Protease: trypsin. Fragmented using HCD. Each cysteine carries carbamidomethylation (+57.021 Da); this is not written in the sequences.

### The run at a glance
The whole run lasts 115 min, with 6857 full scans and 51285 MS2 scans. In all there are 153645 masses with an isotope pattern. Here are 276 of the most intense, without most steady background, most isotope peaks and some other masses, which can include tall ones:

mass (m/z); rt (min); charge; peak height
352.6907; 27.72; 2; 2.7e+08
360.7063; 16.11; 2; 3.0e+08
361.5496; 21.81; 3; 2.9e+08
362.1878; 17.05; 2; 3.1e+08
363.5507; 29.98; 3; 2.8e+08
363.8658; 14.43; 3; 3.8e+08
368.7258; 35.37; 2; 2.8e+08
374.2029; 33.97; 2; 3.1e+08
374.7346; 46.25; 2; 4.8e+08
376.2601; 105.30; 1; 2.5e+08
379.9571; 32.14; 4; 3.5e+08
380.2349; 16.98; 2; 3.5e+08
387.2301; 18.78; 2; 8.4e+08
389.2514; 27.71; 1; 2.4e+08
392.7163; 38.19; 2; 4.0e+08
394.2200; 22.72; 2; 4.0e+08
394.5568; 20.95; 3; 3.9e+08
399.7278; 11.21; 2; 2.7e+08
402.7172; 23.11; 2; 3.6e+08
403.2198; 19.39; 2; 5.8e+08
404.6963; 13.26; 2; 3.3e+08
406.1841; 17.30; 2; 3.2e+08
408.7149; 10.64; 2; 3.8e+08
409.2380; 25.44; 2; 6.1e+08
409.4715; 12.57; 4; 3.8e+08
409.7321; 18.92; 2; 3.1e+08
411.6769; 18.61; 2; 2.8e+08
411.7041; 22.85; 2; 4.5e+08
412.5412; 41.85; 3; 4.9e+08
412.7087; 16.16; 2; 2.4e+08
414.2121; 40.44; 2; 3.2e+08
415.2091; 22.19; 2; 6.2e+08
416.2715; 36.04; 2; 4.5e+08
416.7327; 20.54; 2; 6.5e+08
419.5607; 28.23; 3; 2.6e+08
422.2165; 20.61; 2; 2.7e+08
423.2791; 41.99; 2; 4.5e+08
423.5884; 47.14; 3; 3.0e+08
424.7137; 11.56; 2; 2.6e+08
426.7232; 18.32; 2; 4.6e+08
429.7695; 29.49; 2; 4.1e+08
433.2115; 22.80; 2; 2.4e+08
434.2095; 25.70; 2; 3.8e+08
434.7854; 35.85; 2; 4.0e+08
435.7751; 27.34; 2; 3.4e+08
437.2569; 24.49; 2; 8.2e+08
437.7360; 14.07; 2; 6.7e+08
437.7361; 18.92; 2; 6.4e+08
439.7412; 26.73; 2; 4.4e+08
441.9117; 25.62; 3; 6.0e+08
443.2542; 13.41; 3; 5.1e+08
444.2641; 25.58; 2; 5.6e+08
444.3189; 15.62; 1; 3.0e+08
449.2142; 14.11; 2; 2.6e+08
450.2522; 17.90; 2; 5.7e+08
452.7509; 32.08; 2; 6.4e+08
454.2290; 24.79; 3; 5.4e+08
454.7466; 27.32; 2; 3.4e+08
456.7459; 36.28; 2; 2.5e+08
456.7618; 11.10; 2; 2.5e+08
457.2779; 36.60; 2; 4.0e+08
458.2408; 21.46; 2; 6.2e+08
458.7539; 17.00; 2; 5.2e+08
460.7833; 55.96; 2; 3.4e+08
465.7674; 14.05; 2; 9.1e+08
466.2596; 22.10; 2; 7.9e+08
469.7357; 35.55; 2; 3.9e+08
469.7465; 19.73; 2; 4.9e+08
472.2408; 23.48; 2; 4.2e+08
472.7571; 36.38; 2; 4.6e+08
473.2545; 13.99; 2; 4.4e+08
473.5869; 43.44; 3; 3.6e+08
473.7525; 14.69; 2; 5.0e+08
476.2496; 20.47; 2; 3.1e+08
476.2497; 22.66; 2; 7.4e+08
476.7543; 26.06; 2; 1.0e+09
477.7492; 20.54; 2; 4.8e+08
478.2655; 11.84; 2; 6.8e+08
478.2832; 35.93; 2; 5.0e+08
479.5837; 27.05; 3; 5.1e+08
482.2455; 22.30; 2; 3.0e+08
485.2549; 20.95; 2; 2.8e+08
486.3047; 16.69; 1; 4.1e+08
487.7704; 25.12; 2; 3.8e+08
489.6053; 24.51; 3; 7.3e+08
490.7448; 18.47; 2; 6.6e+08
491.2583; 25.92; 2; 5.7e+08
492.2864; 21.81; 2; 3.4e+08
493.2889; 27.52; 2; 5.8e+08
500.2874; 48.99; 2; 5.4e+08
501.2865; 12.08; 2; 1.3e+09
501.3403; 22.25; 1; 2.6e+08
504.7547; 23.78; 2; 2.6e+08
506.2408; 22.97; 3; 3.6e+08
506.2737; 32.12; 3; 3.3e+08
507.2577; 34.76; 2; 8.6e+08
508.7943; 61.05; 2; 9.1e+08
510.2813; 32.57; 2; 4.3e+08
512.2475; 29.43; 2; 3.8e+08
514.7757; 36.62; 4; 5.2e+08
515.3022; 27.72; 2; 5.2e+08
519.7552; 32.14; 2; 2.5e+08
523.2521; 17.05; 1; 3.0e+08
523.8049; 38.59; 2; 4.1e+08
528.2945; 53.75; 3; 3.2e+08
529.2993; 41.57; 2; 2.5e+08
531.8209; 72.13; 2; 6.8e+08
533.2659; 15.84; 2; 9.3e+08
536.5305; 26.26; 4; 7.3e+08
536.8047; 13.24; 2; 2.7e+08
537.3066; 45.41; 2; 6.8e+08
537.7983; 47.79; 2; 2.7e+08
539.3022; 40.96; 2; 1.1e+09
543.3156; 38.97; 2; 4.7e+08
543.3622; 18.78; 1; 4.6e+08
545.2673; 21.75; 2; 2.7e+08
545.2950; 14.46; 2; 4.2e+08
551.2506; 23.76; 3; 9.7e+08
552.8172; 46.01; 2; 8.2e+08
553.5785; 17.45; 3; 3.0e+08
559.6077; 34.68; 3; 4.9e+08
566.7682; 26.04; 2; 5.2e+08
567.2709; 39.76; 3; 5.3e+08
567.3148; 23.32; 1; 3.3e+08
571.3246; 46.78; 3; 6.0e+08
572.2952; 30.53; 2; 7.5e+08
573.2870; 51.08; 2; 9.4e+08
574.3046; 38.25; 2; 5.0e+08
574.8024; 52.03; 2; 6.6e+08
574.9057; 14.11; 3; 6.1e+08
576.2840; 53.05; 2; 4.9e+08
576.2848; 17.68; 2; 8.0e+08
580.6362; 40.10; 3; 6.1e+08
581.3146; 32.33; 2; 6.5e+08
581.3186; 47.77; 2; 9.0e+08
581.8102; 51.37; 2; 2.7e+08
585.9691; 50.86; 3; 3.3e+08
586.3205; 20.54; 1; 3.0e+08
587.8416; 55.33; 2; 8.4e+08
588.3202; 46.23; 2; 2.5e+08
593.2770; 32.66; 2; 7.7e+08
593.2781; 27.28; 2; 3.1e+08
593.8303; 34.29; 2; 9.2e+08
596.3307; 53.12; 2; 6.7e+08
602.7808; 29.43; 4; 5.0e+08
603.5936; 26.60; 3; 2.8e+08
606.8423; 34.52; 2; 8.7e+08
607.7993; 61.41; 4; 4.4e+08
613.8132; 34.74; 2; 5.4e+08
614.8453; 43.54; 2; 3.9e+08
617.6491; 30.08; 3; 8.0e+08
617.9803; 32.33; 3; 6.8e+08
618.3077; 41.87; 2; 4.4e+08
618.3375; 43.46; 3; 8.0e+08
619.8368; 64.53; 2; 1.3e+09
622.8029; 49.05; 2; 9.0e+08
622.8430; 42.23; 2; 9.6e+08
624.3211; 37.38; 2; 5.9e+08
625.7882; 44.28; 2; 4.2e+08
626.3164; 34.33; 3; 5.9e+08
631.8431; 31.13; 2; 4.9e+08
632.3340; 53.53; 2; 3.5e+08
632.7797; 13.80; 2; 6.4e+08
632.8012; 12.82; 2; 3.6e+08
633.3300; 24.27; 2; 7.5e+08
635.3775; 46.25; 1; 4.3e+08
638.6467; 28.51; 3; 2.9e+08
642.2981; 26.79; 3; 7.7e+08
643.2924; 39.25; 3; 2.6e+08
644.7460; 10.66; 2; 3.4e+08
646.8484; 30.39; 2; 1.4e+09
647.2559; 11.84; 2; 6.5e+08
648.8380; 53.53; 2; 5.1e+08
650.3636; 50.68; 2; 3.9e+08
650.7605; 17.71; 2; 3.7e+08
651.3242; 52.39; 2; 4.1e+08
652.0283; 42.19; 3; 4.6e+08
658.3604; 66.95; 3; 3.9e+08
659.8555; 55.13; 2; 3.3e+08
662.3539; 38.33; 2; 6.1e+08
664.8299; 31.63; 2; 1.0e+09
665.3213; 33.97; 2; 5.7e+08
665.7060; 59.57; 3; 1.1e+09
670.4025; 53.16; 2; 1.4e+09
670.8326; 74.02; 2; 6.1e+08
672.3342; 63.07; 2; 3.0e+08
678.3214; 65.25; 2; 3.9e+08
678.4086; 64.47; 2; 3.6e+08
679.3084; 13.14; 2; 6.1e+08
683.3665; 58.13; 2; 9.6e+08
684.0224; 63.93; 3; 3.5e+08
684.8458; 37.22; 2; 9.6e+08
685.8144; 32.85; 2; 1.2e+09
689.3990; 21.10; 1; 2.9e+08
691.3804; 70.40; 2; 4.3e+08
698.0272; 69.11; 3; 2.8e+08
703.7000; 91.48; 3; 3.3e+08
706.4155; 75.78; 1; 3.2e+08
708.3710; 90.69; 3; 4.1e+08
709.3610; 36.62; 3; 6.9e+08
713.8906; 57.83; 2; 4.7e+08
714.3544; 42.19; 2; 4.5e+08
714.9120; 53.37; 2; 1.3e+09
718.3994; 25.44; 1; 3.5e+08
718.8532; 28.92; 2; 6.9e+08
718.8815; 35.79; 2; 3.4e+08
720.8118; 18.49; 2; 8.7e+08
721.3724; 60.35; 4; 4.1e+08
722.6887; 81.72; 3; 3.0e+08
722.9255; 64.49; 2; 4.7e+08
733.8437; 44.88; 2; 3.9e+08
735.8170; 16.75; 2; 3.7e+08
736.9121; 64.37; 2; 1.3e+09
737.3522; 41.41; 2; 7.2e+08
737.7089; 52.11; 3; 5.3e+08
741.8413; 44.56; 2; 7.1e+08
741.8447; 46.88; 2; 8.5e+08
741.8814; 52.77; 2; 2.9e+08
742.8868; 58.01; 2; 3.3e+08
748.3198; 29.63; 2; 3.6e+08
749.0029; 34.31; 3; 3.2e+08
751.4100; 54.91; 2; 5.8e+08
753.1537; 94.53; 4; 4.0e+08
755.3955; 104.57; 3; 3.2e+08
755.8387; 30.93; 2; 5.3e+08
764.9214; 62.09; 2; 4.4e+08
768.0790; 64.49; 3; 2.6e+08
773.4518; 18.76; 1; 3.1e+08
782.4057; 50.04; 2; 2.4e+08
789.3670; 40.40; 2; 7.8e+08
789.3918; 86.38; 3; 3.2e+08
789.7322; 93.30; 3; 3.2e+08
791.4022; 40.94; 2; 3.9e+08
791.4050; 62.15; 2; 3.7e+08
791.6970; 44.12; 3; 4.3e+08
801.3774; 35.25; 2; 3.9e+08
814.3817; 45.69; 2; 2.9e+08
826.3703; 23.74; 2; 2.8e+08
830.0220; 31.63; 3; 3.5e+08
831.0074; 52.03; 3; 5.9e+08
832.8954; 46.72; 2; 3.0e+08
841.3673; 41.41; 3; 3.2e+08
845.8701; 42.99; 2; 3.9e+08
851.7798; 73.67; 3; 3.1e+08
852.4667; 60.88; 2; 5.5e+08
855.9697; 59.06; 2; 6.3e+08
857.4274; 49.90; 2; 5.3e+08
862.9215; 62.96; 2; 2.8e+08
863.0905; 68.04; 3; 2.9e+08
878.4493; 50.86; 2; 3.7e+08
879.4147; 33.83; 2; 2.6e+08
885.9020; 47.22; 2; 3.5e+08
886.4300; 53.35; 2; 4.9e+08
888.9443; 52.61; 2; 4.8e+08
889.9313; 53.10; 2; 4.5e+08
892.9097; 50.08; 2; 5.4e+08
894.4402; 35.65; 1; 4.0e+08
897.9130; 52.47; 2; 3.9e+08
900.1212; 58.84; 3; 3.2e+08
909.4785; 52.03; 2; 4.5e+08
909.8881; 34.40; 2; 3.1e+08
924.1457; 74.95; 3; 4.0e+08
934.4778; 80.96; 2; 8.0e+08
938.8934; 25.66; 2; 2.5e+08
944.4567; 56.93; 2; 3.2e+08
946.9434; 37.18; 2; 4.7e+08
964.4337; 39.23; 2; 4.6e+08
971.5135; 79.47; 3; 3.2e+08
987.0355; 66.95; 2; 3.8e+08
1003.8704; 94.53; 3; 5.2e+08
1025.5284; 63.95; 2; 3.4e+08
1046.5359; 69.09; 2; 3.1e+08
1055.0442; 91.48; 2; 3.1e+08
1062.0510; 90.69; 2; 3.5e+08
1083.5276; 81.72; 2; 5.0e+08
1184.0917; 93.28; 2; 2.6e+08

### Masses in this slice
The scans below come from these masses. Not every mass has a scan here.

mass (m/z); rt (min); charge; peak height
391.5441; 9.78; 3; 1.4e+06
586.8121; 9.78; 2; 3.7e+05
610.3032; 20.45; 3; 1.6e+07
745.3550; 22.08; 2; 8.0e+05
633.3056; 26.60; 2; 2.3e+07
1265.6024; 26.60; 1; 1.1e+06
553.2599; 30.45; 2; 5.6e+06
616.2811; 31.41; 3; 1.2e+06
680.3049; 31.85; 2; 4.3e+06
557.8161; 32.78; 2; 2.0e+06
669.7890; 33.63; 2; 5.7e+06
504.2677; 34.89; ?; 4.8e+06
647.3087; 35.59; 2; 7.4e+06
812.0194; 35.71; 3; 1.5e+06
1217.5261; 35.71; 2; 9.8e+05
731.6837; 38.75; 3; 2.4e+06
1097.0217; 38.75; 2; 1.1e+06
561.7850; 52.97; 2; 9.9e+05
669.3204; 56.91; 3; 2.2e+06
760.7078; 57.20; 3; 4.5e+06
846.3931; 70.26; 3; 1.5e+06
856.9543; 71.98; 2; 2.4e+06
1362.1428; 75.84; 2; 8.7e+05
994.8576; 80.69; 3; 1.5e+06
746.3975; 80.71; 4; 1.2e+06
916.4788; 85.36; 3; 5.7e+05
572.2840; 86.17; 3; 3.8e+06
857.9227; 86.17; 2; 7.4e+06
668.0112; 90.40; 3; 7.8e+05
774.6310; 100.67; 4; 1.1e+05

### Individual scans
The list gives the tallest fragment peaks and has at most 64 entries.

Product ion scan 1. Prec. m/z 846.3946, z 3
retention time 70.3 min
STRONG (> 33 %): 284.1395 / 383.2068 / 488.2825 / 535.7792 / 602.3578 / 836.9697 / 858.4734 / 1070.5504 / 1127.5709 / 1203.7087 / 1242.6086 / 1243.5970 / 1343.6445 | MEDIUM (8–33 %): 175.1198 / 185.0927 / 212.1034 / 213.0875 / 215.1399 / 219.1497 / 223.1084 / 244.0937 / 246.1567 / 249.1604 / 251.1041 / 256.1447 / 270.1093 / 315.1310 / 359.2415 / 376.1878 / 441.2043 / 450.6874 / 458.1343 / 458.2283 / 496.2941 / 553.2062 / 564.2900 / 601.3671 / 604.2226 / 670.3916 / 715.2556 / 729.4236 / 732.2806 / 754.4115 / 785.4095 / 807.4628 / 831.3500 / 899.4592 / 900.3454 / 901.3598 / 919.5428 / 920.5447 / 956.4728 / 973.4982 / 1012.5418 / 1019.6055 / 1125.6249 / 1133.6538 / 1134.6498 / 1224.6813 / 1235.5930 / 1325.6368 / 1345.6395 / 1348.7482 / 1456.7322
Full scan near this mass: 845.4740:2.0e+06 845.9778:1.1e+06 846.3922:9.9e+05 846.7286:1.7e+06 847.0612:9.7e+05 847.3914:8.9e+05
Top candidate: QDACWAVSYLTDGPDEQIELAR
Estimated confidence: 99%
Identified fragments: 175.12 y1 | 185.09 int PD-CO | 213.09 int PD | 215.14 int LT | 223.11 int SY-CO | 244.09 b2 | 246.16 y2 | 251.10 int SY | 270.11 int DGP | 315.13 b3 | 359.24 y3 | 458.13 b4-NH3 | 488.28 y4 | 535.78 y9 2+ | 564.29 y10 2+ | 601.37 y5 | 715.26 b6-NH3 | 729.42 y6 | 732.28 b6 | 831.35 b7 | 858.47 y7 | 901.36 b8-NH3 | 956.47 y8-NH3 | 973.50 y8 | 1070.55 y9 | 1127.57 y10 | 1242.61 y11 | 1325.64 y12-H2O | 1343.64 y12 | 1456.73 y13

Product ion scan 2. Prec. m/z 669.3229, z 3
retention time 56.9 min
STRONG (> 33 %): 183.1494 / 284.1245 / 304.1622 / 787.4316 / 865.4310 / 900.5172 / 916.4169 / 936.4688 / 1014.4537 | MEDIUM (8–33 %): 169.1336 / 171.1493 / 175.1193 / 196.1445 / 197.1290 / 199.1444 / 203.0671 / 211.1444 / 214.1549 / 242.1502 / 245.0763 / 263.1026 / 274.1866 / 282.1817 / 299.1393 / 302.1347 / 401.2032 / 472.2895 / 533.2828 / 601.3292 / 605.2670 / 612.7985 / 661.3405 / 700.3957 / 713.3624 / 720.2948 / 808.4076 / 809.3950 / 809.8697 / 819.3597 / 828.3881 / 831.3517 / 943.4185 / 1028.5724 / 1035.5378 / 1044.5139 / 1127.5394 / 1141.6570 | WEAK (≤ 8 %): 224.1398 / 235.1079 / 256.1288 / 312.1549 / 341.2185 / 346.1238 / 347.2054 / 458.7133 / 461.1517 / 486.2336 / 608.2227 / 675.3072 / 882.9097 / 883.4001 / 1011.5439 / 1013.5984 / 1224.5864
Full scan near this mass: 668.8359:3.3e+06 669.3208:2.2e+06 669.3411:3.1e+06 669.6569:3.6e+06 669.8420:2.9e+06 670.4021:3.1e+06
Top candidate: QIFDETDLKPVDWDER
Estimated confidence: 99%
Identified fragments: 175.12 y1 | 214.15 a2 | 224.14 b2-H2O | 242.15 b2 | 304.16 y2 | 312.15 int PVD | 346.12 int DET | 458.71 y7 2+ | 461.15 int DETD | 486.23 b4-H2O | 605.27 y4 | 720.29 y5 | 819.36 y6 | 831.35 b7-H2O | 882.91 y14 2+ | 916.42 y7 | 1044.51 y8
Probable co-eluting peptide: DSVVAGFQWATR, 2+, precursor 668.84. Ions: 203.07 b2 | 302.13 b3 | 347.21 y3 | 401.20 b4 | 533.28 y4 | 661.34 y5 | 808.41 y6 | 865.43 y7 | 936.47 y8 | 1035.54 y9

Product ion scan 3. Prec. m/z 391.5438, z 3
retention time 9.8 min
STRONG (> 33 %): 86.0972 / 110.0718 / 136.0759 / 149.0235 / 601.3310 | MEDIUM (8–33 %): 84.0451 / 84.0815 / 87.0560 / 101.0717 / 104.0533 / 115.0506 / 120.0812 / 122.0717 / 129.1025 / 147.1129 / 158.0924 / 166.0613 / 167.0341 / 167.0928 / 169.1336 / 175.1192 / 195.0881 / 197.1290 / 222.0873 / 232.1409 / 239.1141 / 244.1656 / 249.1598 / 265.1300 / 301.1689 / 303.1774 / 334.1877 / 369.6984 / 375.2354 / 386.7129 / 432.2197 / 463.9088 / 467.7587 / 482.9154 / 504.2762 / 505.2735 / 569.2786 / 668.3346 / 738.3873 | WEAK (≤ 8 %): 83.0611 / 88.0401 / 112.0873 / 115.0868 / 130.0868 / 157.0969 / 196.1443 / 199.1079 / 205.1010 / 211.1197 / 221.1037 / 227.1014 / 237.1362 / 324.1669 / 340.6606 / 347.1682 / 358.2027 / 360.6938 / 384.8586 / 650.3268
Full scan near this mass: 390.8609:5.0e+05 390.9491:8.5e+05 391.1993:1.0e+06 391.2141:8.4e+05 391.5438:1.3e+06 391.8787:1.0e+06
Top candidate: THPVHPELSR
Estimated confidence: 99%
Identified fragments: 84.05 imm E-H2O | 86.10 imm L/I | 110.07 imm H | 112.09 imm R-NH3 | 158.09 y1-NH3 | 175.12 y1 | 211.12 a2 | 221.10 b2-H2O | 239.11 b2 | 301.17 y5 2+ | 334.19 int HPV | 360.69 y6-H2O 2+ | 369.70 y6 2+ | 375.24 y3 | 467.76 y8 2+ | 504.28 y4 | 601.33 y5 | 738.39 y6

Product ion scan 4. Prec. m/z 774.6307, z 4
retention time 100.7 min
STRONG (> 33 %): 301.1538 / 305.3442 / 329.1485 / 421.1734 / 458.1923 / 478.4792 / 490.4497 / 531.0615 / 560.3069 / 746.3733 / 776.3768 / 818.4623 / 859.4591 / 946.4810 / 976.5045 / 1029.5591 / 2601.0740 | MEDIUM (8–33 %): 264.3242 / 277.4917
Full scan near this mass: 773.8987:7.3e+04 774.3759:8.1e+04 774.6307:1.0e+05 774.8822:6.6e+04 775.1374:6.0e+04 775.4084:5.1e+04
Top candidate: ASFDAAAASASSEMLDDQALIGLLADVAGDAK via the M+1 peak
Estimated confidence: 60%
Alternatives: none of these - 40%
Identified fragments: 301.15 int AAAS | 329.15 int DAAA | 421.17 b4 | 560.31 y6 | 746.37 y8 | 859.46 y9 | 1029.56 y11

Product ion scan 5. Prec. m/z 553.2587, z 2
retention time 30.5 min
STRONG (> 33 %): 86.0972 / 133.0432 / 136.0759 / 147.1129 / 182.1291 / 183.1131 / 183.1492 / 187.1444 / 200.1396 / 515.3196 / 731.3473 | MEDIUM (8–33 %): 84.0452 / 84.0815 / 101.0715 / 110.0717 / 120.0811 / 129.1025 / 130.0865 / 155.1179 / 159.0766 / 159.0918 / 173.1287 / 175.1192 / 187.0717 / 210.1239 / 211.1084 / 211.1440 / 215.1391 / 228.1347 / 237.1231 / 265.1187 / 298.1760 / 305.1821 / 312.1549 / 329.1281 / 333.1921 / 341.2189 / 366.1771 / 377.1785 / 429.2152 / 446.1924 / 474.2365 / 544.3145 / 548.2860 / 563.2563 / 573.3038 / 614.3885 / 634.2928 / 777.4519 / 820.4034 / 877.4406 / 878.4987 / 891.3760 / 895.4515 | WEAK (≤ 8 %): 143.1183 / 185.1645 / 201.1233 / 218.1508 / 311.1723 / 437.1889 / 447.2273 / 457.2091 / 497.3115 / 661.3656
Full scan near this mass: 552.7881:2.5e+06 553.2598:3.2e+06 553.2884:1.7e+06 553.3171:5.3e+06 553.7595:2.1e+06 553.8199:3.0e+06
Top candidate: TLCPAWSDR
Estimated confidence: 99%
Identified fragments: 86.10 imm L/I | 133.04 imm C(cam) | 159.09 imm W | 175.12 y1 | 187.14 a2 | 215.14 b2 | 329.13 int CPA | 366.18 y6 2+ | 377.18 y3 | 437.19 y7-H2O 2+ | 446.19 y7 2+ | 563.26 y4 | 634.29 y5 | 731.35 y6 | 891.38 y7
Probable co-eluting peptide: QVTYVPLSAK, 2+, precursor 553.32. Ions: 147.11 y1 | 218.15 y2 | 228.13 b2 | 305.18 y3 | 515.32 y5 | 614.39 y6 | 777.45 y7 | 878.50 y8

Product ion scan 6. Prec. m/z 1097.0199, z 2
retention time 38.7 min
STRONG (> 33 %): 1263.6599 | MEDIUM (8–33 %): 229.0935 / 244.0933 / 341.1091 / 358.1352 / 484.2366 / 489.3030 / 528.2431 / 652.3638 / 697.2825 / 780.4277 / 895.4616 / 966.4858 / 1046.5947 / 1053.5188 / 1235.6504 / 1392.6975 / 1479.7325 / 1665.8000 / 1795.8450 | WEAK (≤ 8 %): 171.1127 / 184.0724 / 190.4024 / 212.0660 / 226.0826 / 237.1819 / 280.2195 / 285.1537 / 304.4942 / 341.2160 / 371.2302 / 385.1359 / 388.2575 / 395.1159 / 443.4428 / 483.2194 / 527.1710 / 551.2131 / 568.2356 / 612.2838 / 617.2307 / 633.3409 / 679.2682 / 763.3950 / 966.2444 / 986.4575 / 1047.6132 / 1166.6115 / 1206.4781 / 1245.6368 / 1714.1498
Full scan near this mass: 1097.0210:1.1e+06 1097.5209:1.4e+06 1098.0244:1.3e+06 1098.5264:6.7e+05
Top candidate: AVNNEGESEPLSADQYTQIK
Estimated confidence: 99%
Identified fragments: 171.11 b2 | 226.08 int NE-H2O | 229.09 int NN | 244.09 int NE | 285.15 b3 | 358.14 int NNE | 371.23 y3-NH3 | 388.26 y3 | 484.24 int PLSAD | 489.30 y4 | 528.24 b5 | 568.24 b6-NH3 | 652.36 y5 | 697.28 b7-NH3 | 763.40 y6-NH3 | 780.43 y6 | 895.46 y7 | 966.49 y8 | 1053.52 y9 | 1166.61 y10 | 1245.64 y11-H2O | 1263.66 y11 | 1392.70 y12 | 1479.73 y13 | 1665.80 y15

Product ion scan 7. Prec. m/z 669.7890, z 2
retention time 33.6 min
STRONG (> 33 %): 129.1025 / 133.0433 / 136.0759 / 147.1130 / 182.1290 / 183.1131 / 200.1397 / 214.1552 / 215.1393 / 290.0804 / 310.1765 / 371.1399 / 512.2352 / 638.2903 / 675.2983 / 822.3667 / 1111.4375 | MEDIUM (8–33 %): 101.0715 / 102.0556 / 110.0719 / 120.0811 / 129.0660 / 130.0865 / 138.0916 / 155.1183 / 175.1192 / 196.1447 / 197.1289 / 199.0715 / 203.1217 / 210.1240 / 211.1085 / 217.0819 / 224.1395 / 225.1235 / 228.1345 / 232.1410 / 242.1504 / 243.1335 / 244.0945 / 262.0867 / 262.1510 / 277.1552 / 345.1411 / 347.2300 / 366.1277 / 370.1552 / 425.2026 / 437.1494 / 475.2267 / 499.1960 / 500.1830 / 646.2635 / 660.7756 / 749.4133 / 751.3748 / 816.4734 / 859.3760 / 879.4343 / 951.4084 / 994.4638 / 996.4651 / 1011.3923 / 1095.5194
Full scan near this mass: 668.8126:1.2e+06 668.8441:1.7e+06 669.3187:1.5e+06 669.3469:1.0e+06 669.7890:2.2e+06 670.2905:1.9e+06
Top candidate: QVCEFYSDYK
Estimated confidence: 99%
Identified fragments: 101.07 a1 | 102.06 imm E | 120.08 imm F | 129.10 y1-H2O | 130.09 y1-NH3 | 133.04 imm C(cam) | 136.08 imm Y | 147.11 y1 | 200.14 a2 | 210.12 b2-H2O | 211.11 b2-NH3 | 228.13 b2 | 262.09 int CE-CO | 290.08 int CE | 310.18 y2 | 366.13 int YSD | 370.16 b3-H2O | 371.14 b3-NH3 | 425.20 y3 | 437.15 int CEF | 499.20 b4-H2O | 500.18 b4-NH3 | 512.24 y4 | 646.26 b5-H2O | 660.78 prec-H2O 2+ | 675.30 y5 | 822.37 y6 | 951.41 y7 | 1011.39 b8-H2O | 1111.44 y8

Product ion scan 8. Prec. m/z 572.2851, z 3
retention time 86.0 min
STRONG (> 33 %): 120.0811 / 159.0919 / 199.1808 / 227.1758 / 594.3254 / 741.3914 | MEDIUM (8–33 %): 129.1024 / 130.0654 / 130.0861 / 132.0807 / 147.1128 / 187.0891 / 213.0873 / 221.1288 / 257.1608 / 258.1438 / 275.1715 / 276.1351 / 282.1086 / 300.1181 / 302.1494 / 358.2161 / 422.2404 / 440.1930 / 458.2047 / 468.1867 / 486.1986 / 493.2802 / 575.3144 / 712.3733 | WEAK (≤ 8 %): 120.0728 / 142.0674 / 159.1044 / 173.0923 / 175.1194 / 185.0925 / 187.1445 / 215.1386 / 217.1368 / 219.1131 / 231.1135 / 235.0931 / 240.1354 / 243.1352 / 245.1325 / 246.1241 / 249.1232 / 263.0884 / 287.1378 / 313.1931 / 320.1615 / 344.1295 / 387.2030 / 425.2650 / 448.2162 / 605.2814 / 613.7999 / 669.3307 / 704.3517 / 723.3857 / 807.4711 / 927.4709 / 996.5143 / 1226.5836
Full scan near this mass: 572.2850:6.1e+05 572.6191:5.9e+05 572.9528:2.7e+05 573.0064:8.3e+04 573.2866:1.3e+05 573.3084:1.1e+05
Top candidate: LLMMPDSWFTAFQK
Estimated confidence: 99%
Identified fragments: 120.08 imm F | 129.10 y1-H2O | 130.09 y1-NH3 | 147.11 y1 | 159.09 imm W | 173.09 int TA | 185.09 int PD-CO | 199.18 a2 | 213.09 int PD | 217.14 int LM-CO | 219.11 int AF | 221.13 int FT-CO | 227.18 b2 | 231.11 int FT-H2O | 235.09 int MM-CO | 245.13 int LM | 249.12 int FT | 257.16 y2-H2O | 258.14 y2-NH3 | 263.09 int MM | 275.17 y2 | 276.14 int FQ | 282.11 int PDS-H2O | 300.12 int PDS | 302.15 int FTA-H2O | 320.16 int FTA | 344.13 int MPD | 358.22 b3 | 422.24 y3 | 448.22 int TAFQ | 486.20 int PDSW | 493.28 y4 | 594.33 y5 | 605.28 y10-NH3 2+ | 613.80 y10 2+ | 723.39 y6-H2O | 741.39 y6 | 927.47 y7 | 1226.58 y10

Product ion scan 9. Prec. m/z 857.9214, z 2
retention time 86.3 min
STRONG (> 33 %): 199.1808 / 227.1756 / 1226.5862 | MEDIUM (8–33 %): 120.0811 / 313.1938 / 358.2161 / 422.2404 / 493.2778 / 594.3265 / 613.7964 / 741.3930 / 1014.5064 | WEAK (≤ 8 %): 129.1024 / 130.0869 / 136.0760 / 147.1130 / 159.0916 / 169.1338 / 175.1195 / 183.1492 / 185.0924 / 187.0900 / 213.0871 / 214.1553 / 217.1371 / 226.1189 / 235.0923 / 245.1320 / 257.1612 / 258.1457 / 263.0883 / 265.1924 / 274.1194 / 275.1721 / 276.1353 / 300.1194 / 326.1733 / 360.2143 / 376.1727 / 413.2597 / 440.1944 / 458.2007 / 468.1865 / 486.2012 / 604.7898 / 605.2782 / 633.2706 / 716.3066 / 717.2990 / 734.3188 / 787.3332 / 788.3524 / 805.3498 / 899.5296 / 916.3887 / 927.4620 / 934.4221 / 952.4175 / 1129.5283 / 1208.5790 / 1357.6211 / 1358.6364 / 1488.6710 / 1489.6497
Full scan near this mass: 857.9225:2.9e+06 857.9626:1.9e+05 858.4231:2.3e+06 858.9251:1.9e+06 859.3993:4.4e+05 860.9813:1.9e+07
Same neutral mass as scan 8, at another charge and at about the same time. The peaks in common include scan 8's y1, y2, y3, y4, y5, y6, y10 and y10 2+.
Top candidate: LLMMPDSWFTAFQK
Estimated confidence: 99%
Identified fragments: 120.08 imm F | 129.10 y1-H2O | 130.09 y1-NH3 | 147.11 y1 | 159.09 imm W | 185.09 int PD-CO | 199.18 a2 | 213.09 int PD | 217.14 int LM-CO | 227.18 b2 | 235.09 int MM-CO | 245.13 int LM | 257.16 y2-H2O | 258.15 y2-NH3 | 263.09 int MM | 274.12 int SW | 275.17 y2 | 276.14 int FQ | 300.12 int PDS | 358.22 b3 | 376.17 int LMM | 422.24 y3 | 486.20 int PDSW | 493.28 y4 | 594.33 y5 | 604.79 y10-H2O 2+ | 605.28 y10-NH3 2+ | 613.80 y10 2+ | 633.27 int PDSWF | 734.32 int PDSWFT | 741.39 y6 | 1014.51 y8 | 1129.53 y9 | 1208.58 y10-H2O | 1226.59 y10 | 1357.62 y11 | 1488.67 y12

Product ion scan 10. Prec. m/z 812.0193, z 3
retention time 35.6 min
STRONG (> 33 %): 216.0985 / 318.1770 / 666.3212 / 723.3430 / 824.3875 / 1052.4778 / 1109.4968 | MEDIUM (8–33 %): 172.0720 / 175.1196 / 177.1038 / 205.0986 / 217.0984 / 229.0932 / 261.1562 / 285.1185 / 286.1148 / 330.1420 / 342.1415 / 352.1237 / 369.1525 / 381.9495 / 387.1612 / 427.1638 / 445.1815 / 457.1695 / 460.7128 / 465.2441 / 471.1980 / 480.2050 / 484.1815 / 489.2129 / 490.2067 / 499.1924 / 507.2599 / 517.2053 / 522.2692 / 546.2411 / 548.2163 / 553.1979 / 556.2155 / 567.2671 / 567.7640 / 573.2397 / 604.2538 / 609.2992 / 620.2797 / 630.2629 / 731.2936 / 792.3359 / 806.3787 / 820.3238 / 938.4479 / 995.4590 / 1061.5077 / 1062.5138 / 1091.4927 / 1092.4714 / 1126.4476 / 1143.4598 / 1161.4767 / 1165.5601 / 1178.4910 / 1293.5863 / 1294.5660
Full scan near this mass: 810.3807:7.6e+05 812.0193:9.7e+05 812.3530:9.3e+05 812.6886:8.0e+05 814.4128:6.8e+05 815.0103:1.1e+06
Top candidate: NGGTGFGGGNTGGSGFGGGNTGGSGFGGGK
Estimated confidence: 99%
Identified fragments: 172.07 b2 | 177.10 int GF-CO | 205.10 int GF | 216.10 int NT | 229.09 b3 | 261.16 y3 | 286.11 int GGGN | 318.18 y4 | 330.14 b4 | 369.15 b5-H2O | 387.16 b5 | 460.71 y11-H2O 2+ | 465.24 y5 | 517.21 b6-NH3 | 522.27 y6 | 546.24 y14-H2O 2+ | 573.24 b7-H2O | 609.30 y7 | 620.28 y15-NH3 2+ | 630.26 b8-H2O | 666.32 y8 | 723.34 y9 | 806.38 y10-H2O | 824.39 y10 | 995.46 y12 | 1052.48 y13 | 1091.49 y14-H2O | 1092.47 y14-NH3 | 1109.50 y14 | 1178.49 b15

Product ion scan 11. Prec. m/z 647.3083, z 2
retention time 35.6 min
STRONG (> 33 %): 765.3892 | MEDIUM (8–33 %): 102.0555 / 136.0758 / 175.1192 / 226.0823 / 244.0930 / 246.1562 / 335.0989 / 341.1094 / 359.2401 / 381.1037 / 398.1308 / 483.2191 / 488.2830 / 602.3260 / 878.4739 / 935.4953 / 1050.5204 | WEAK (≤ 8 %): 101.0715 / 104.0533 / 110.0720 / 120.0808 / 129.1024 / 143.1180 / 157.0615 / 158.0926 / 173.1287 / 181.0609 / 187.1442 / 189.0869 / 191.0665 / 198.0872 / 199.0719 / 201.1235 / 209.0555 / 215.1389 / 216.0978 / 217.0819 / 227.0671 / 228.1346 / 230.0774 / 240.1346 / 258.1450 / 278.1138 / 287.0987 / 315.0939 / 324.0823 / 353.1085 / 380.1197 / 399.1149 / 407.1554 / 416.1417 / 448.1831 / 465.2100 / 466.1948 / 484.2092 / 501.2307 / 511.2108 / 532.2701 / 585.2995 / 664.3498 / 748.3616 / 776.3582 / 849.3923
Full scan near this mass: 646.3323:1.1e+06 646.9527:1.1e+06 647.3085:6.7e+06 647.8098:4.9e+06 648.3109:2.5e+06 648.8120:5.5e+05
Top candidate: ENDGIYNEIAR
Estimated confidence: 99%
Identified fragments: 102.06 a1 | 136.08 imm Y | 158.09 y1-NH3 | 175.12 y1 | 216.10 a2 | 226.08 b2-H2O | 227.07 b2-NH3 | 230.08 int ND | 244.09 b2 | 246.16 y2 | 278.11 int YN | 287.10 int NDG | 341.11 b3-H2O | 359.24 y3 | 398.13 b4-H2O | 399.11 b4-NH3 | 407.16 int YNE | 416.14 b4 | 488.28 y4 | 511.21 b5-H2O | 585.30 y5-NH3 | 602.33 y5 | 748.36 y6-NH3 | 765.39 y6 | 878.47 y7 | 935.50 y8 | 1050.52 y9

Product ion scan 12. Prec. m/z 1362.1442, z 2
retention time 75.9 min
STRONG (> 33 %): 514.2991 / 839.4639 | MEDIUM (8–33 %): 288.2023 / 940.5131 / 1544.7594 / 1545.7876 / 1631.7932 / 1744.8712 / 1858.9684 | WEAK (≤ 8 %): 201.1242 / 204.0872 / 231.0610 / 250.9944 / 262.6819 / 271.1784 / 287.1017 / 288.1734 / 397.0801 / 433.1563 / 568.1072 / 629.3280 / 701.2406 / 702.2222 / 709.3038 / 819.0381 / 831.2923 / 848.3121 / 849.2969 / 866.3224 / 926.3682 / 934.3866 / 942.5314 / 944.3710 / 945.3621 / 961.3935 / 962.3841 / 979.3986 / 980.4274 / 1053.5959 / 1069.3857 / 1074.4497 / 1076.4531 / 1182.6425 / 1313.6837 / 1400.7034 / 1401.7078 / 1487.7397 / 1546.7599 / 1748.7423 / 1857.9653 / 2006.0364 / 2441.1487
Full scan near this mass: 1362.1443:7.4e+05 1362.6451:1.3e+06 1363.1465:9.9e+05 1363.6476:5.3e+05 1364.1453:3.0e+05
Top candidate: TTDDDGNFLLSGSSMELTPIDPELR
Estimated confidence: 99%
Identified fragments: 201.12 int LS | 231.06 int DD | 271.18 y2-NH3 | 287.10 int DGN | 288.20 y2 | 433.16 b4 | 514.30 y4 | 629.33 y5 | 701.24 b7-H2O | 702.22 b7-NH3 | 839.46 y7 | 848.31 b8-H2O | 849.30 b8-NH3 | 866.32 b8 | 940.51 y8 | 961.39 b9-H2O | 962.38 b9-NH3 | 979.40 b9 | 1053.60 y9 | 1182.64 y10 | 1313.68 y11 | 1400.70 y12 | 1401.71 y12 isotope | 1487.74 y13 | 1544.76 y14 | 1631.79 y15 | 1744.87 y16 | 1857.97 y17 | 1858.97 y17 isotope

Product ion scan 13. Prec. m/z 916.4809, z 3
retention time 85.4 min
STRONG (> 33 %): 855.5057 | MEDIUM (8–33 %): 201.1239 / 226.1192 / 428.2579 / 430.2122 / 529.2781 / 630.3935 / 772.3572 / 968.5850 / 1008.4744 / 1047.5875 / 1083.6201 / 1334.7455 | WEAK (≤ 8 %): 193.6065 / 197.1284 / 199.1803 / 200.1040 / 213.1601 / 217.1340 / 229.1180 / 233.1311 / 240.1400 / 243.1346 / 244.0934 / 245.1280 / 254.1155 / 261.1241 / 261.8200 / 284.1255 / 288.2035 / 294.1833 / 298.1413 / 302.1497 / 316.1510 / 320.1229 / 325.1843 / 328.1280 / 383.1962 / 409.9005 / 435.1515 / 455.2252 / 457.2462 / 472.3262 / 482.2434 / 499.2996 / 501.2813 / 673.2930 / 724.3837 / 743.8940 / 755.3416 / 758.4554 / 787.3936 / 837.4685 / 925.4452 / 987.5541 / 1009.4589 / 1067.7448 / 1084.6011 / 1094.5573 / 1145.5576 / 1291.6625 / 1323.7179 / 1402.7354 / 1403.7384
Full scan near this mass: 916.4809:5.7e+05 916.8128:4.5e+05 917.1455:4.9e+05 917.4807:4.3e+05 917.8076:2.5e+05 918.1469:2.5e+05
Top candidate: DGAPFGQVPYLTVDGFDIPQSAAIIR
Estimated confidence: 90%
Identified fragments: 197.13 int VP | 201.12 int TV | 217.13 int PF-CO | 226.12 int PQ | 229.12 int DI | 233.13 int PY-CO | 244.09 b3 | 245.13 int PF | 261.12 int PY | 288.20 y2 | 298.14 int TVD-H2O | 302.15 int PFG | 316.15 int TVD | 320.12 int DGF | 428.26 y8 2+ | 430.21 int PFGQ | 435.15 int DGFD | 455.23 int PQSAA | 472.33 y4 | 529.28 int PFGQV | 630.39 y6 | 673.29 b7 | 755.34 b8-NH3 | 758.46 y7 | 772.36 b8 | 855.51 y8 | 968.59 y9 | 1083.62 y10 | 1145.56 b11 | 1402.74 y13 | 1403.74 y13 isotope

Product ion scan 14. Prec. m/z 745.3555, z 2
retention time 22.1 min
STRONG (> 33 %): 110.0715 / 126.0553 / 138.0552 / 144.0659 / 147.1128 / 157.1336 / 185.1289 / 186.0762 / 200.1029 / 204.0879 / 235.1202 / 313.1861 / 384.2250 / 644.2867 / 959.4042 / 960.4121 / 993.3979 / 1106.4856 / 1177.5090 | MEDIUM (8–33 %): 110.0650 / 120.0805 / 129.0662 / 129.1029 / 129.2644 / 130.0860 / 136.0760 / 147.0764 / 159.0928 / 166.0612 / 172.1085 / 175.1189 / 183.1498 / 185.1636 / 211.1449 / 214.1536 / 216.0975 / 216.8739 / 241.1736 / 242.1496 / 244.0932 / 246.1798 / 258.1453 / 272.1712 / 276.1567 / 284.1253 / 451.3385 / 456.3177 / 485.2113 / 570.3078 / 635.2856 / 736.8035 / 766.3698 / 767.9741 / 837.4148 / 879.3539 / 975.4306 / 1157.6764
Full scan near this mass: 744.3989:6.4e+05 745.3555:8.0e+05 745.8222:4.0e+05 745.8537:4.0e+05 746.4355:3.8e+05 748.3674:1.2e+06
Top candidate: ALQAINEDTEEEK
Estimated confidence: 99%
Identified fragments: 129.10 y1-H2O | 130.09 y1-NH3 | 147.11 y1 | 157.13 a2 | 185.13 b2 | 258.15 y2-H2O | 276.16 y2 | 313.19 b3 | 384.23 b4 | 635.29 y5 | 644.29 y11-H2O 2+ | 837.41 b8-H2O | 879.35 y7 | 993.40 y8 | 1106.49 y9 | 1177.51 y10

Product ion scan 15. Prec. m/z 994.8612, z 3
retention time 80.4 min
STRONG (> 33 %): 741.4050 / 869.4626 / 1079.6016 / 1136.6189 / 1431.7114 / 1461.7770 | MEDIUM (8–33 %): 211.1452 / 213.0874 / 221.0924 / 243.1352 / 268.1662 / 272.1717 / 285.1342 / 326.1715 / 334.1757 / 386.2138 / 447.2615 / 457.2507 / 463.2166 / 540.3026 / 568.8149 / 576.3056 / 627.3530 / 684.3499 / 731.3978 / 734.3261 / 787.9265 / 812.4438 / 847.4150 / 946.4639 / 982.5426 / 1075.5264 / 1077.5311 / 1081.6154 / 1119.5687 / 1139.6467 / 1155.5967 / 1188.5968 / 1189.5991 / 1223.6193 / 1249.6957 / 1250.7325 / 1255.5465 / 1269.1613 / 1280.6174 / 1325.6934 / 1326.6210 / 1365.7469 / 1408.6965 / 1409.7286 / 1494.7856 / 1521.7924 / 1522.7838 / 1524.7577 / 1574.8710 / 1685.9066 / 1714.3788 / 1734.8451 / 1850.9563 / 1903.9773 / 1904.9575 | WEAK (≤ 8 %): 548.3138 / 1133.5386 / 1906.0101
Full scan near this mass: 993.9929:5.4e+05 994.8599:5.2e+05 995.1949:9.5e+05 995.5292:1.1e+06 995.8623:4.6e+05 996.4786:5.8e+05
Top candidate: GYILEVYGTHFQLPDLGPIGANGLANPR
Estimated confidence: 99%
Identified fragments: 211.15 int LP | 213.09 int PD | 221.09 b2 | 243.14 int LE | 268.17 int LGP | 272.17 y2 | 285.13 int HF | 326.17 int LPD | 334.18 b3 | 386.21 y3 | 447.26 b4 | 457.25 y4 | 540.30 y11 2+ | 568.81 y12 2+ | 576.31 b5 | 627.35 y6 | 731.40 y15 2+ | 741.41 y7 | 787.93 y16 2+ | 812.44 y8 | 869.46 y9 | 982.54 y10 | 1077.53 b20-NH3 2+ | 1079.60 y11 | 1136.62 y12 | 1249.70 y13 | 1280.62 b11 | 1408.70 b12 | 1461.78 y15 | 1521.79 b13 | 1522.78 b13 isotope | 1574.87 y16 | 1685.91 y17-NH3 | 1903.98 b17

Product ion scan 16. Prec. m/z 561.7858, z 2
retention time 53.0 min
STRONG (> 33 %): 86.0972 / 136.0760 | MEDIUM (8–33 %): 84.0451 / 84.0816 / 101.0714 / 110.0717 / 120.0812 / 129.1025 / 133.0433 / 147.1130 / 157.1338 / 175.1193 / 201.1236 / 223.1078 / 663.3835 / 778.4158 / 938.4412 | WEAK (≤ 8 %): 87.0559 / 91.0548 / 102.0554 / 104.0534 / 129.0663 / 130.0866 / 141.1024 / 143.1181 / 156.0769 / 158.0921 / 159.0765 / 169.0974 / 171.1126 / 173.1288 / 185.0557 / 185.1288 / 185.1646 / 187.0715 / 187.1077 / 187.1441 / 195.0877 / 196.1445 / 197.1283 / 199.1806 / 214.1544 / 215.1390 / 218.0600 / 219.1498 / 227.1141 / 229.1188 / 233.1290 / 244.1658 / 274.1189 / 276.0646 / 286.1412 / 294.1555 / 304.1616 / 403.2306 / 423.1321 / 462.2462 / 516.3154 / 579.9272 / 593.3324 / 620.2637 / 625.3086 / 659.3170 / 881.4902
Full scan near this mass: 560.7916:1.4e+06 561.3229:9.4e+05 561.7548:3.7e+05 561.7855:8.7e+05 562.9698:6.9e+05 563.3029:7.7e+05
Top candidate: ALCDFLVER
Estimated confidence: 99%
Identified fragments: 84.05 imm E-H2O | 86.10 imm L/I | 102.06 imm E | 120.08 imm F | 133.04 imm C(cam) | 157.13 a2 | 158.09 y1-NH3 | 175.12 y1 | 185.13 b2 | 201.12 int VE-CO | 229.12 int VE | 276.06 int CD | 304.16 y2 | 403.23 y3 | 423.13 int CDF | 516.32 y4 | 663.38 y5 | 778.42 y6 | 938.44 y7

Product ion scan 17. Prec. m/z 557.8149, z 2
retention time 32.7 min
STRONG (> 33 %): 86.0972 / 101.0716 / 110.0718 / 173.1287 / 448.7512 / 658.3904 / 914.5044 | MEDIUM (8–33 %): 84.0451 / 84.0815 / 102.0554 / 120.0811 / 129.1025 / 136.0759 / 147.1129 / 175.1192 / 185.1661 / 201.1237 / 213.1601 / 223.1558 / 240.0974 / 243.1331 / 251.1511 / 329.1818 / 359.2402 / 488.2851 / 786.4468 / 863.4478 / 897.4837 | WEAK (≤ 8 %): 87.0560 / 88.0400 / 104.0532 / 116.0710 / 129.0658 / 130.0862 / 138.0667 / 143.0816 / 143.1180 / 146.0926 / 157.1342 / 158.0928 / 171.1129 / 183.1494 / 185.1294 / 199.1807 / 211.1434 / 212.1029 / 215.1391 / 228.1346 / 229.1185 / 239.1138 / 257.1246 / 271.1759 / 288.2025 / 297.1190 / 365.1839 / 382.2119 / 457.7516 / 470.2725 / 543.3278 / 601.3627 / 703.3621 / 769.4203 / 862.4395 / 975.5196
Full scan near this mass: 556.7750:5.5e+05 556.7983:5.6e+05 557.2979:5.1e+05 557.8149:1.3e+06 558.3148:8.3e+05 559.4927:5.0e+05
Top candidate: TVQQGLEALR
Estimated confidence: 99%
Identified fragments: 84.05 imm E-H2O | 86.10 imm L/I | 101.07 imm Q | 102.06 imm E | 143.12 int GL-CO | 157.13 int AL-CO | 158.09 y1-NH3 | 171.11 int GL | 173.13 a2 | 175.12 y1 | 185.13 int AL | 201.12 b2 | 215.14 int LE-CO | 228.13 int VQ | 243.13 int LE | 257.12 int QQ | 271.18 y2-NH3 | 288.20 y2 | 329.18 b3 | 359.24 y3 | 448.75 y8-H2O 2+ | 457.75 y8 2+ | 470.27 y4-H2O | 488.29 y4 | 601.36 y5 | 658.39 y6 | 769.42 y7-NH3 | 786.45 y7 | 897.48 y8-NH3 | 914.50 y8

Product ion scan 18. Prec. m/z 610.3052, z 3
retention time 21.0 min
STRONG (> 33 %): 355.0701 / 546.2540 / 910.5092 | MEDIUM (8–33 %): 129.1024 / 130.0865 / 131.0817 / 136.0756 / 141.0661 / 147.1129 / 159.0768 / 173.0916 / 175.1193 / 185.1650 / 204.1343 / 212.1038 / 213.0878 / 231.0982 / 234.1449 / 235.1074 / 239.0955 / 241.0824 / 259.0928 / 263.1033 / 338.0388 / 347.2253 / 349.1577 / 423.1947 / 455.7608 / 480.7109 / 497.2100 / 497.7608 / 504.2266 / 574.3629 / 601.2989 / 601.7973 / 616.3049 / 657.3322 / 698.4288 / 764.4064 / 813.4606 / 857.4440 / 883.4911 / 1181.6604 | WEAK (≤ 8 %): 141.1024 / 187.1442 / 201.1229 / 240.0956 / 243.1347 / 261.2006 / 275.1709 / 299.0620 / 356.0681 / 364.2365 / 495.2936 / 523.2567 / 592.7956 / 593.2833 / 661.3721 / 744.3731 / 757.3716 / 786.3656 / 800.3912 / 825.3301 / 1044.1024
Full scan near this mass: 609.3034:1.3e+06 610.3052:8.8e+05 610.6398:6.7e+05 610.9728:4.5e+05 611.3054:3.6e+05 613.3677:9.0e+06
Top candidate: GTASGNGCTLPN(deam)GRPLQK
Estimated confidence: 90%
Identified fragments: 129.10 y1-H2O | 130.09 y1-NH3 | 131.08 a2 | 141.07 b2-H2O | 147.11 y1 | 159.08 b2 | 212.10 b3-H2O | 275.17 y2 | 455.76 y8 2+ | 698.43 y6 | 800.39 y15 2+ | 813.46 y7 | 910.51 y8

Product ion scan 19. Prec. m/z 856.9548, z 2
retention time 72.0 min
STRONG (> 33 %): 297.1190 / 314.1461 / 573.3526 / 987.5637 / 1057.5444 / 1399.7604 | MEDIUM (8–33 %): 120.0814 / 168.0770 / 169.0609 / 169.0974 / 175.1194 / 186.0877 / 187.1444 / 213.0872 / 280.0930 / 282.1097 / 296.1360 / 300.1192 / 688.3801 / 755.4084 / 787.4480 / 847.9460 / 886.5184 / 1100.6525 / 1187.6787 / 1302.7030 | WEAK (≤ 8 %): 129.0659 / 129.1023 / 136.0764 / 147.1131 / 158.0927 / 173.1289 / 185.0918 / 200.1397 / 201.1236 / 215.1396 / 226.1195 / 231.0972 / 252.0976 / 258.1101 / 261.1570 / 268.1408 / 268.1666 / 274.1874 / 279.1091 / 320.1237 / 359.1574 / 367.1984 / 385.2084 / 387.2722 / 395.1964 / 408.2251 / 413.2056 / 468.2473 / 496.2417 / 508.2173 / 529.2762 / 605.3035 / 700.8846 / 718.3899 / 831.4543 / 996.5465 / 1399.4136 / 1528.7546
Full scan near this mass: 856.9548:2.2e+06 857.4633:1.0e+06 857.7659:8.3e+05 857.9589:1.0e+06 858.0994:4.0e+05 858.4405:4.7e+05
Top candidate: QGQPDSITVVDWLVR
Estimated confidence: 99%
Identified fragments: 158.09 a2 | 168.08 b2-H2O | 169.06 b2-NH3 | 173.13 int SI-CO | 175.12 y1 | 185.09 int PD-CO | 186.09 b2 | 187.14 int IT-CO | 201.12 int SI | 213.09 int PD | 215.14 int IT | 226.12 int QP | 274.19 y2 | 282.11 int PDS-H2O | 296.14 b3-H2O | 297.12 b3-NH3 | 300.12 int PDS | 314.15 b3 | 387.27 y3 | 413.21 int PDSI | 508.22 b5-H2O | 573.35 y4 | 688.38 y5 | 755.41 y13-H2O 2+ | 787.45 y6 | 847.95 prec-H2O 2+ | 886.52 y7 | 987.56 y8 | 1100.65 y9 | 1187.68 y10 | 1302.70 y11 | 1399.76 y12

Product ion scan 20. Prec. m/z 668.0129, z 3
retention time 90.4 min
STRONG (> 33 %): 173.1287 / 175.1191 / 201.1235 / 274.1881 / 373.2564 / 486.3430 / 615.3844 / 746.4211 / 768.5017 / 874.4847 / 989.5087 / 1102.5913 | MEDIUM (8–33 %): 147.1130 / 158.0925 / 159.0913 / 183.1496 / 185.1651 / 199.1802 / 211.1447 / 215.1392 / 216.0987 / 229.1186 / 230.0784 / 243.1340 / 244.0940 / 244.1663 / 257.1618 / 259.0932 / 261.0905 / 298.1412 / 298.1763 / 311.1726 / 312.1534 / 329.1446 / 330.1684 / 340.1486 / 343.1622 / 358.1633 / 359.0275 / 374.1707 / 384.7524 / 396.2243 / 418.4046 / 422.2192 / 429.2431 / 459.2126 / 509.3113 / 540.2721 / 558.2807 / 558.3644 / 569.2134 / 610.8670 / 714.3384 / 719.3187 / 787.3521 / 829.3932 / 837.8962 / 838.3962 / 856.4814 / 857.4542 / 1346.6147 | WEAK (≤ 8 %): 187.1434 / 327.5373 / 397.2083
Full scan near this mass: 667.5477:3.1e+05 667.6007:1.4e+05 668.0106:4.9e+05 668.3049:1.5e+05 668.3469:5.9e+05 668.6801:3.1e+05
Top candidate: SLEEVNDLLDQMELVVR
Estimated confidence: 99%
Identified fragments: 158.09 y1-NH3 | 173.13 a2 | 175.12 y1 | 201.12 b2 | 215.14 int LE-CO | 216.10 int DQ-CO | 229.12 int EV | 230.08 int ND | 243.13 int LE | 244.09 int DQ | 257.16 y2-NH3 | 259.09 int EE | 261.09 int ME | 274.19 y2 | 312.15 b3-H2O | 329.14 int VND | 330.17 b3 | 340.15 int EEV-H2O | 343.16 int EVN | 358.16 int EEV | 373.26 y3 | 459.21 b4 | 486.34 y4 | 540.27 b5-H2O | 558.28 b5 | 615.38 y5 | 746.42 y6 | 787.35 b7 | 856.48 y7-H2O | 857.45 y7-NH3 | 874.48 y7 | 989.51 y8 | 1102.59 y9

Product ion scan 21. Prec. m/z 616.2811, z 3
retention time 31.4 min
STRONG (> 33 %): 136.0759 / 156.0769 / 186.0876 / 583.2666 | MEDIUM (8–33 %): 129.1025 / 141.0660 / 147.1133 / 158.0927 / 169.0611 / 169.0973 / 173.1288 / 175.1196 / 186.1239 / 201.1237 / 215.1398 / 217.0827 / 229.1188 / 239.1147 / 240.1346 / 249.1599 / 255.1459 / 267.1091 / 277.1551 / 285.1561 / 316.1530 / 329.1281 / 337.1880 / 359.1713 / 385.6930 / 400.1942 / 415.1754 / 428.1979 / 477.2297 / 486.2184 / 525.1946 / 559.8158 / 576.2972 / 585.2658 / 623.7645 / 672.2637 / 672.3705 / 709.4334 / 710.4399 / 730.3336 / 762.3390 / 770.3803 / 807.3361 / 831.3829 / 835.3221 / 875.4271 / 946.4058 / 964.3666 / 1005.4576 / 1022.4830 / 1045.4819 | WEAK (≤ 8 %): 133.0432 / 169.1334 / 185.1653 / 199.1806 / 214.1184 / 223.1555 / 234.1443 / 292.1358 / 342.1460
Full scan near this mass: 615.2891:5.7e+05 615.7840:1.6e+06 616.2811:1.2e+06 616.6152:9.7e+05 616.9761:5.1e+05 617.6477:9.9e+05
Top candidate: HEEEFYEIGHVENSK
Estimated confidence: 99%
Identified fragments: 129.10 y1-H2O | 136.08 imm Y | 147.11 y1 | 234.14 y2 | 239.11 y4 2+ | 267.11 b2 | 385.69 y7 2+ | 477.23 y4 | 525.19 b4 | 576.30 y5 | 672.26 b5 | 770.38 y7 | 807.34 b13 2+ | 835.32 b6 | 964.37 b7

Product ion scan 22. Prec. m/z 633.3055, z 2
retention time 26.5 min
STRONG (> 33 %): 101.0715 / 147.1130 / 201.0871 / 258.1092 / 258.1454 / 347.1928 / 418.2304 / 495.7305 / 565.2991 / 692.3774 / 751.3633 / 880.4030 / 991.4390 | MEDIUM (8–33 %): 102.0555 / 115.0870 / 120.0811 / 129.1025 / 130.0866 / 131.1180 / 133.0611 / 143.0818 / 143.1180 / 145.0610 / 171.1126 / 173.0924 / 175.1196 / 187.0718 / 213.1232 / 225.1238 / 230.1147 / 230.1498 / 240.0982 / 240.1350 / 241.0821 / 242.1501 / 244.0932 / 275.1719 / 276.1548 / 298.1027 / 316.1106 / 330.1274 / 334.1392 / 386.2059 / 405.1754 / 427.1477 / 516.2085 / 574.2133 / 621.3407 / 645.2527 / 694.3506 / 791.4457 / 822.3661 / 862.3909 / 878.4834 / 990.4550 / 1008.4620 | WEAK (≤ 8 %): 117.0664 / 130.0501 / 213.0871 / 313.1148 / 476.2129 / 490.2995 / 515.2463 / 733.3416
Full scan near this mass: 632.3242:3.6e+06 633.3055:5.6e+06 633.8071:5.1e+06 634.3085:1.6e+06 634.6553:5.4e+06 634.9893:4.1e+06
Top candidate: SGLQEGEFAAEK
Estimated confidence: 99%
Identified fragments: 101.07 imm Q | 102.06 imm E | 115.09 int AA-CO | 117.07 a2 | 120.08 imm F | 129.10 y1-H2O | 130.09 y1-NH3 | 143.08 int AA | 143.12 int GL-CO | 145.06 b2 | 147.11 y1 | 171.11 int GL | 173.09 int AE-CO | 187.07 int EG | 201.09 int AE | 230.11 int QE-CO | 230.15 a3 | 240.10 int QE-H2O | 240.14 b3-H2O | 242.15 int LQ | 258.11 int QE | 258.15 b3 | 276.15 y2 | 334.14 int GEF | 347.19 y3 | 386.21 b4 | 405.18 int GEFA | 418.23 y4 | 495.73 y9-H2O 2+ | 515.25 b5 | 565.30 y5 | 751.36 y7 | 862.39 y8-H2O | 880.40 y8 | 990.46 b10 | 991.44 y9-NH3 | 1008.46 y9

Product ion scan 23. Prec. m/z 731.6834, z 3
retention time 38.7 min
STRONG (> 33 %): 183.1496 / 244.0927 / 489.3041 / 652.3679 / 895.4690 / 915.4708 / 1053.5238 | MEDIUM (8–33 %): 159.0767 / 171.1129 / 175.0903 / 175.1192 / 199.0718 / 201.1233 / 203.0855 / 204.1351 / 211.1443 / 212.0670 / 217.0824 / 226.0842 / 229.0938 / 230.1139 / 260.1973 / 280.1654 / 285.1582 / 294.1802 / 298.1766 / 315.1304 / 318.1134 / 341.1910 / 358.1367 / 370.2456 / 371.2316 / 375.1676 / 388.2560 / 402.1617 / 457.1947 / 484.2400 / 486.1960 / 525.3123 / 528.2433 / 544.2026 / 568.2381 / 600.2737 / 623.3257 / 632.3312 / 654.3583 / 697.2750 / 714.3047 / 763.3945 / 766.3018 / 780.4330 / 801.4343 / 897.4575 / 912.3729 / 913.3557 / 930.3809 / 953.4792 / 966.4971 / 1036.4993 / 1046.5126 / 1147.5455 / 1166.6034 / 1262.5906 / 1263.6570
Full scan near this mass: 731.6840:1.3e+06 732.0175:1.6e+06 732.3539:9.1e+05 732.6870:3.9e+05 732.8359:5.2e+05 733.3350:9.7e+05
The same neutral mass as scan 6, in a different charge state and at about the same time. Recurring here: scan 6's y3, y4, y5, y6, y8, y9, y10 and y11.
Top candidate: AVNNEGESEPLSADQYTQIK
Estimated confidence: 99%
Identified fragments: 159.08 int SA | 171.11 b2 | 183.15 int PL-CO | 199.07 int ES-H2O | 201.12 int LS | 211.14 int PL | 217.08 int ES | 226.08 int NE-H2O | 229.09 int NN | 230.11 int TQ | 244.09 int NE | 260.20 y2 | 280.17 int PLS-H2O | 285.16 b3 | 298.18 int PLS | 315.13 int ADQ | 358.14 int NNE | 370.25 y3-H2O | 371.23 y3-NH3 | 388.26 y3 | 402.16 int SADQ | 484.24 int PLSAD | 489.30 y4 | 528.24 b5 | 568.24 b6-NH3 | 623.33 y11-H2O 2+ | 632.33 y11 2+ | 652.37 y5 | 697.28 b7-NH3 | 714.30 b7 | 763.39 y6-NH3 | 780.43 y6 | 912.37 b9-H2O | 913.36 b9-NH3 | 930.38 b9 | 966.50 y8 | 1036.50 y9-NH3 | 1053.52 y9 | 1166.60 y10 | 1263.66 y11

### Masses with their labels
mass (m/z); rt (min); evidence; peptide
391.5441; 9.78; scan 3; THPVHPELSR
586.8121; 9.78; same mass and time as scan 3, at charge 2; THPVHPELSR
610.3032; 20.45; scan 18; GTASGNGCTLPN(deam)GRPLQK
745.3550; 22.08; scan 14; ALQAINEDTEEEK
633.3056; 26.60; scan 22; SGLQEGEFAAEK
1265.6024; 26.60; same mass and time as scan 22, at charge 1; SGLQEGEFAAEK
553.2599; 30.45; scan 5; TLCPAWSDR
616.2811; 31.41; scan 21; HEEEFYEIGHVENSK
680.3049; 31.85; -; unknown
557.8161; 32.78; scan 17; TVQQGLEALR
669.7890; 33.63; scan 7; QVCEFYSDYK
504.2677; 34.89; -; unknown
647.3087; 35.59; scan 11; ENDGIYNEIAR
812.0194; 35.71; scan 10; NGGTGFGGGNTGGSGFGGGNTGGSGFGGGK
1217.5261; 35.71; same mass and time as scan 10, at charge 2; NGGTGFGGGNTGGSGFGGGNTGGSGFGGGK
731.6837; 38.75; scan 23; AVNNEGESEPLSADQYTQIK
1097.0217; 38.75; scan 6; AVNNEGESEPLSADQYTQIK
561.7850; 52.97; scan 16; ALCDFLVER
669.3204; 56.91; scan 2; QIFDETDLKPVDWDER
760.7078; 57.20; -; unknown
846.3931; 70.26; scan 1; QDACWAVSYLTDGPDEQIELAR
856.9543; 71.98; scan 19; QGQPDSITVVDWLVR
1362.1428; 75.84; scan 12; TTDDDGNFLLSGSSMELTPIDPELR
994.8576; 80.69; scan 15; GYILEVYGTHFQLPDLGPIGANGLANPR
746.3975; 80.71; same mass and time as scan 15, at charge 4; GYILEVYGTHFQLPDLGPIGANGLANPR
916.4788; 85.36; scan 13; DGAPFGQVPYLTVDGFDIPQSAAIIR
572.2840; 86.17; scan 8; LLMMPDSWFTAFQK
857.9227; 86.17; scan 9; LLMMPDSWFTAFQK
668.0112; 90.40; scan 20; SLEEVNDLLDQMELVVR
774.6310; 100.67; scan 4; ASFDAAAASASSEMLDDQALIGLLADVAGDAK via the M+1 peak (uncertain)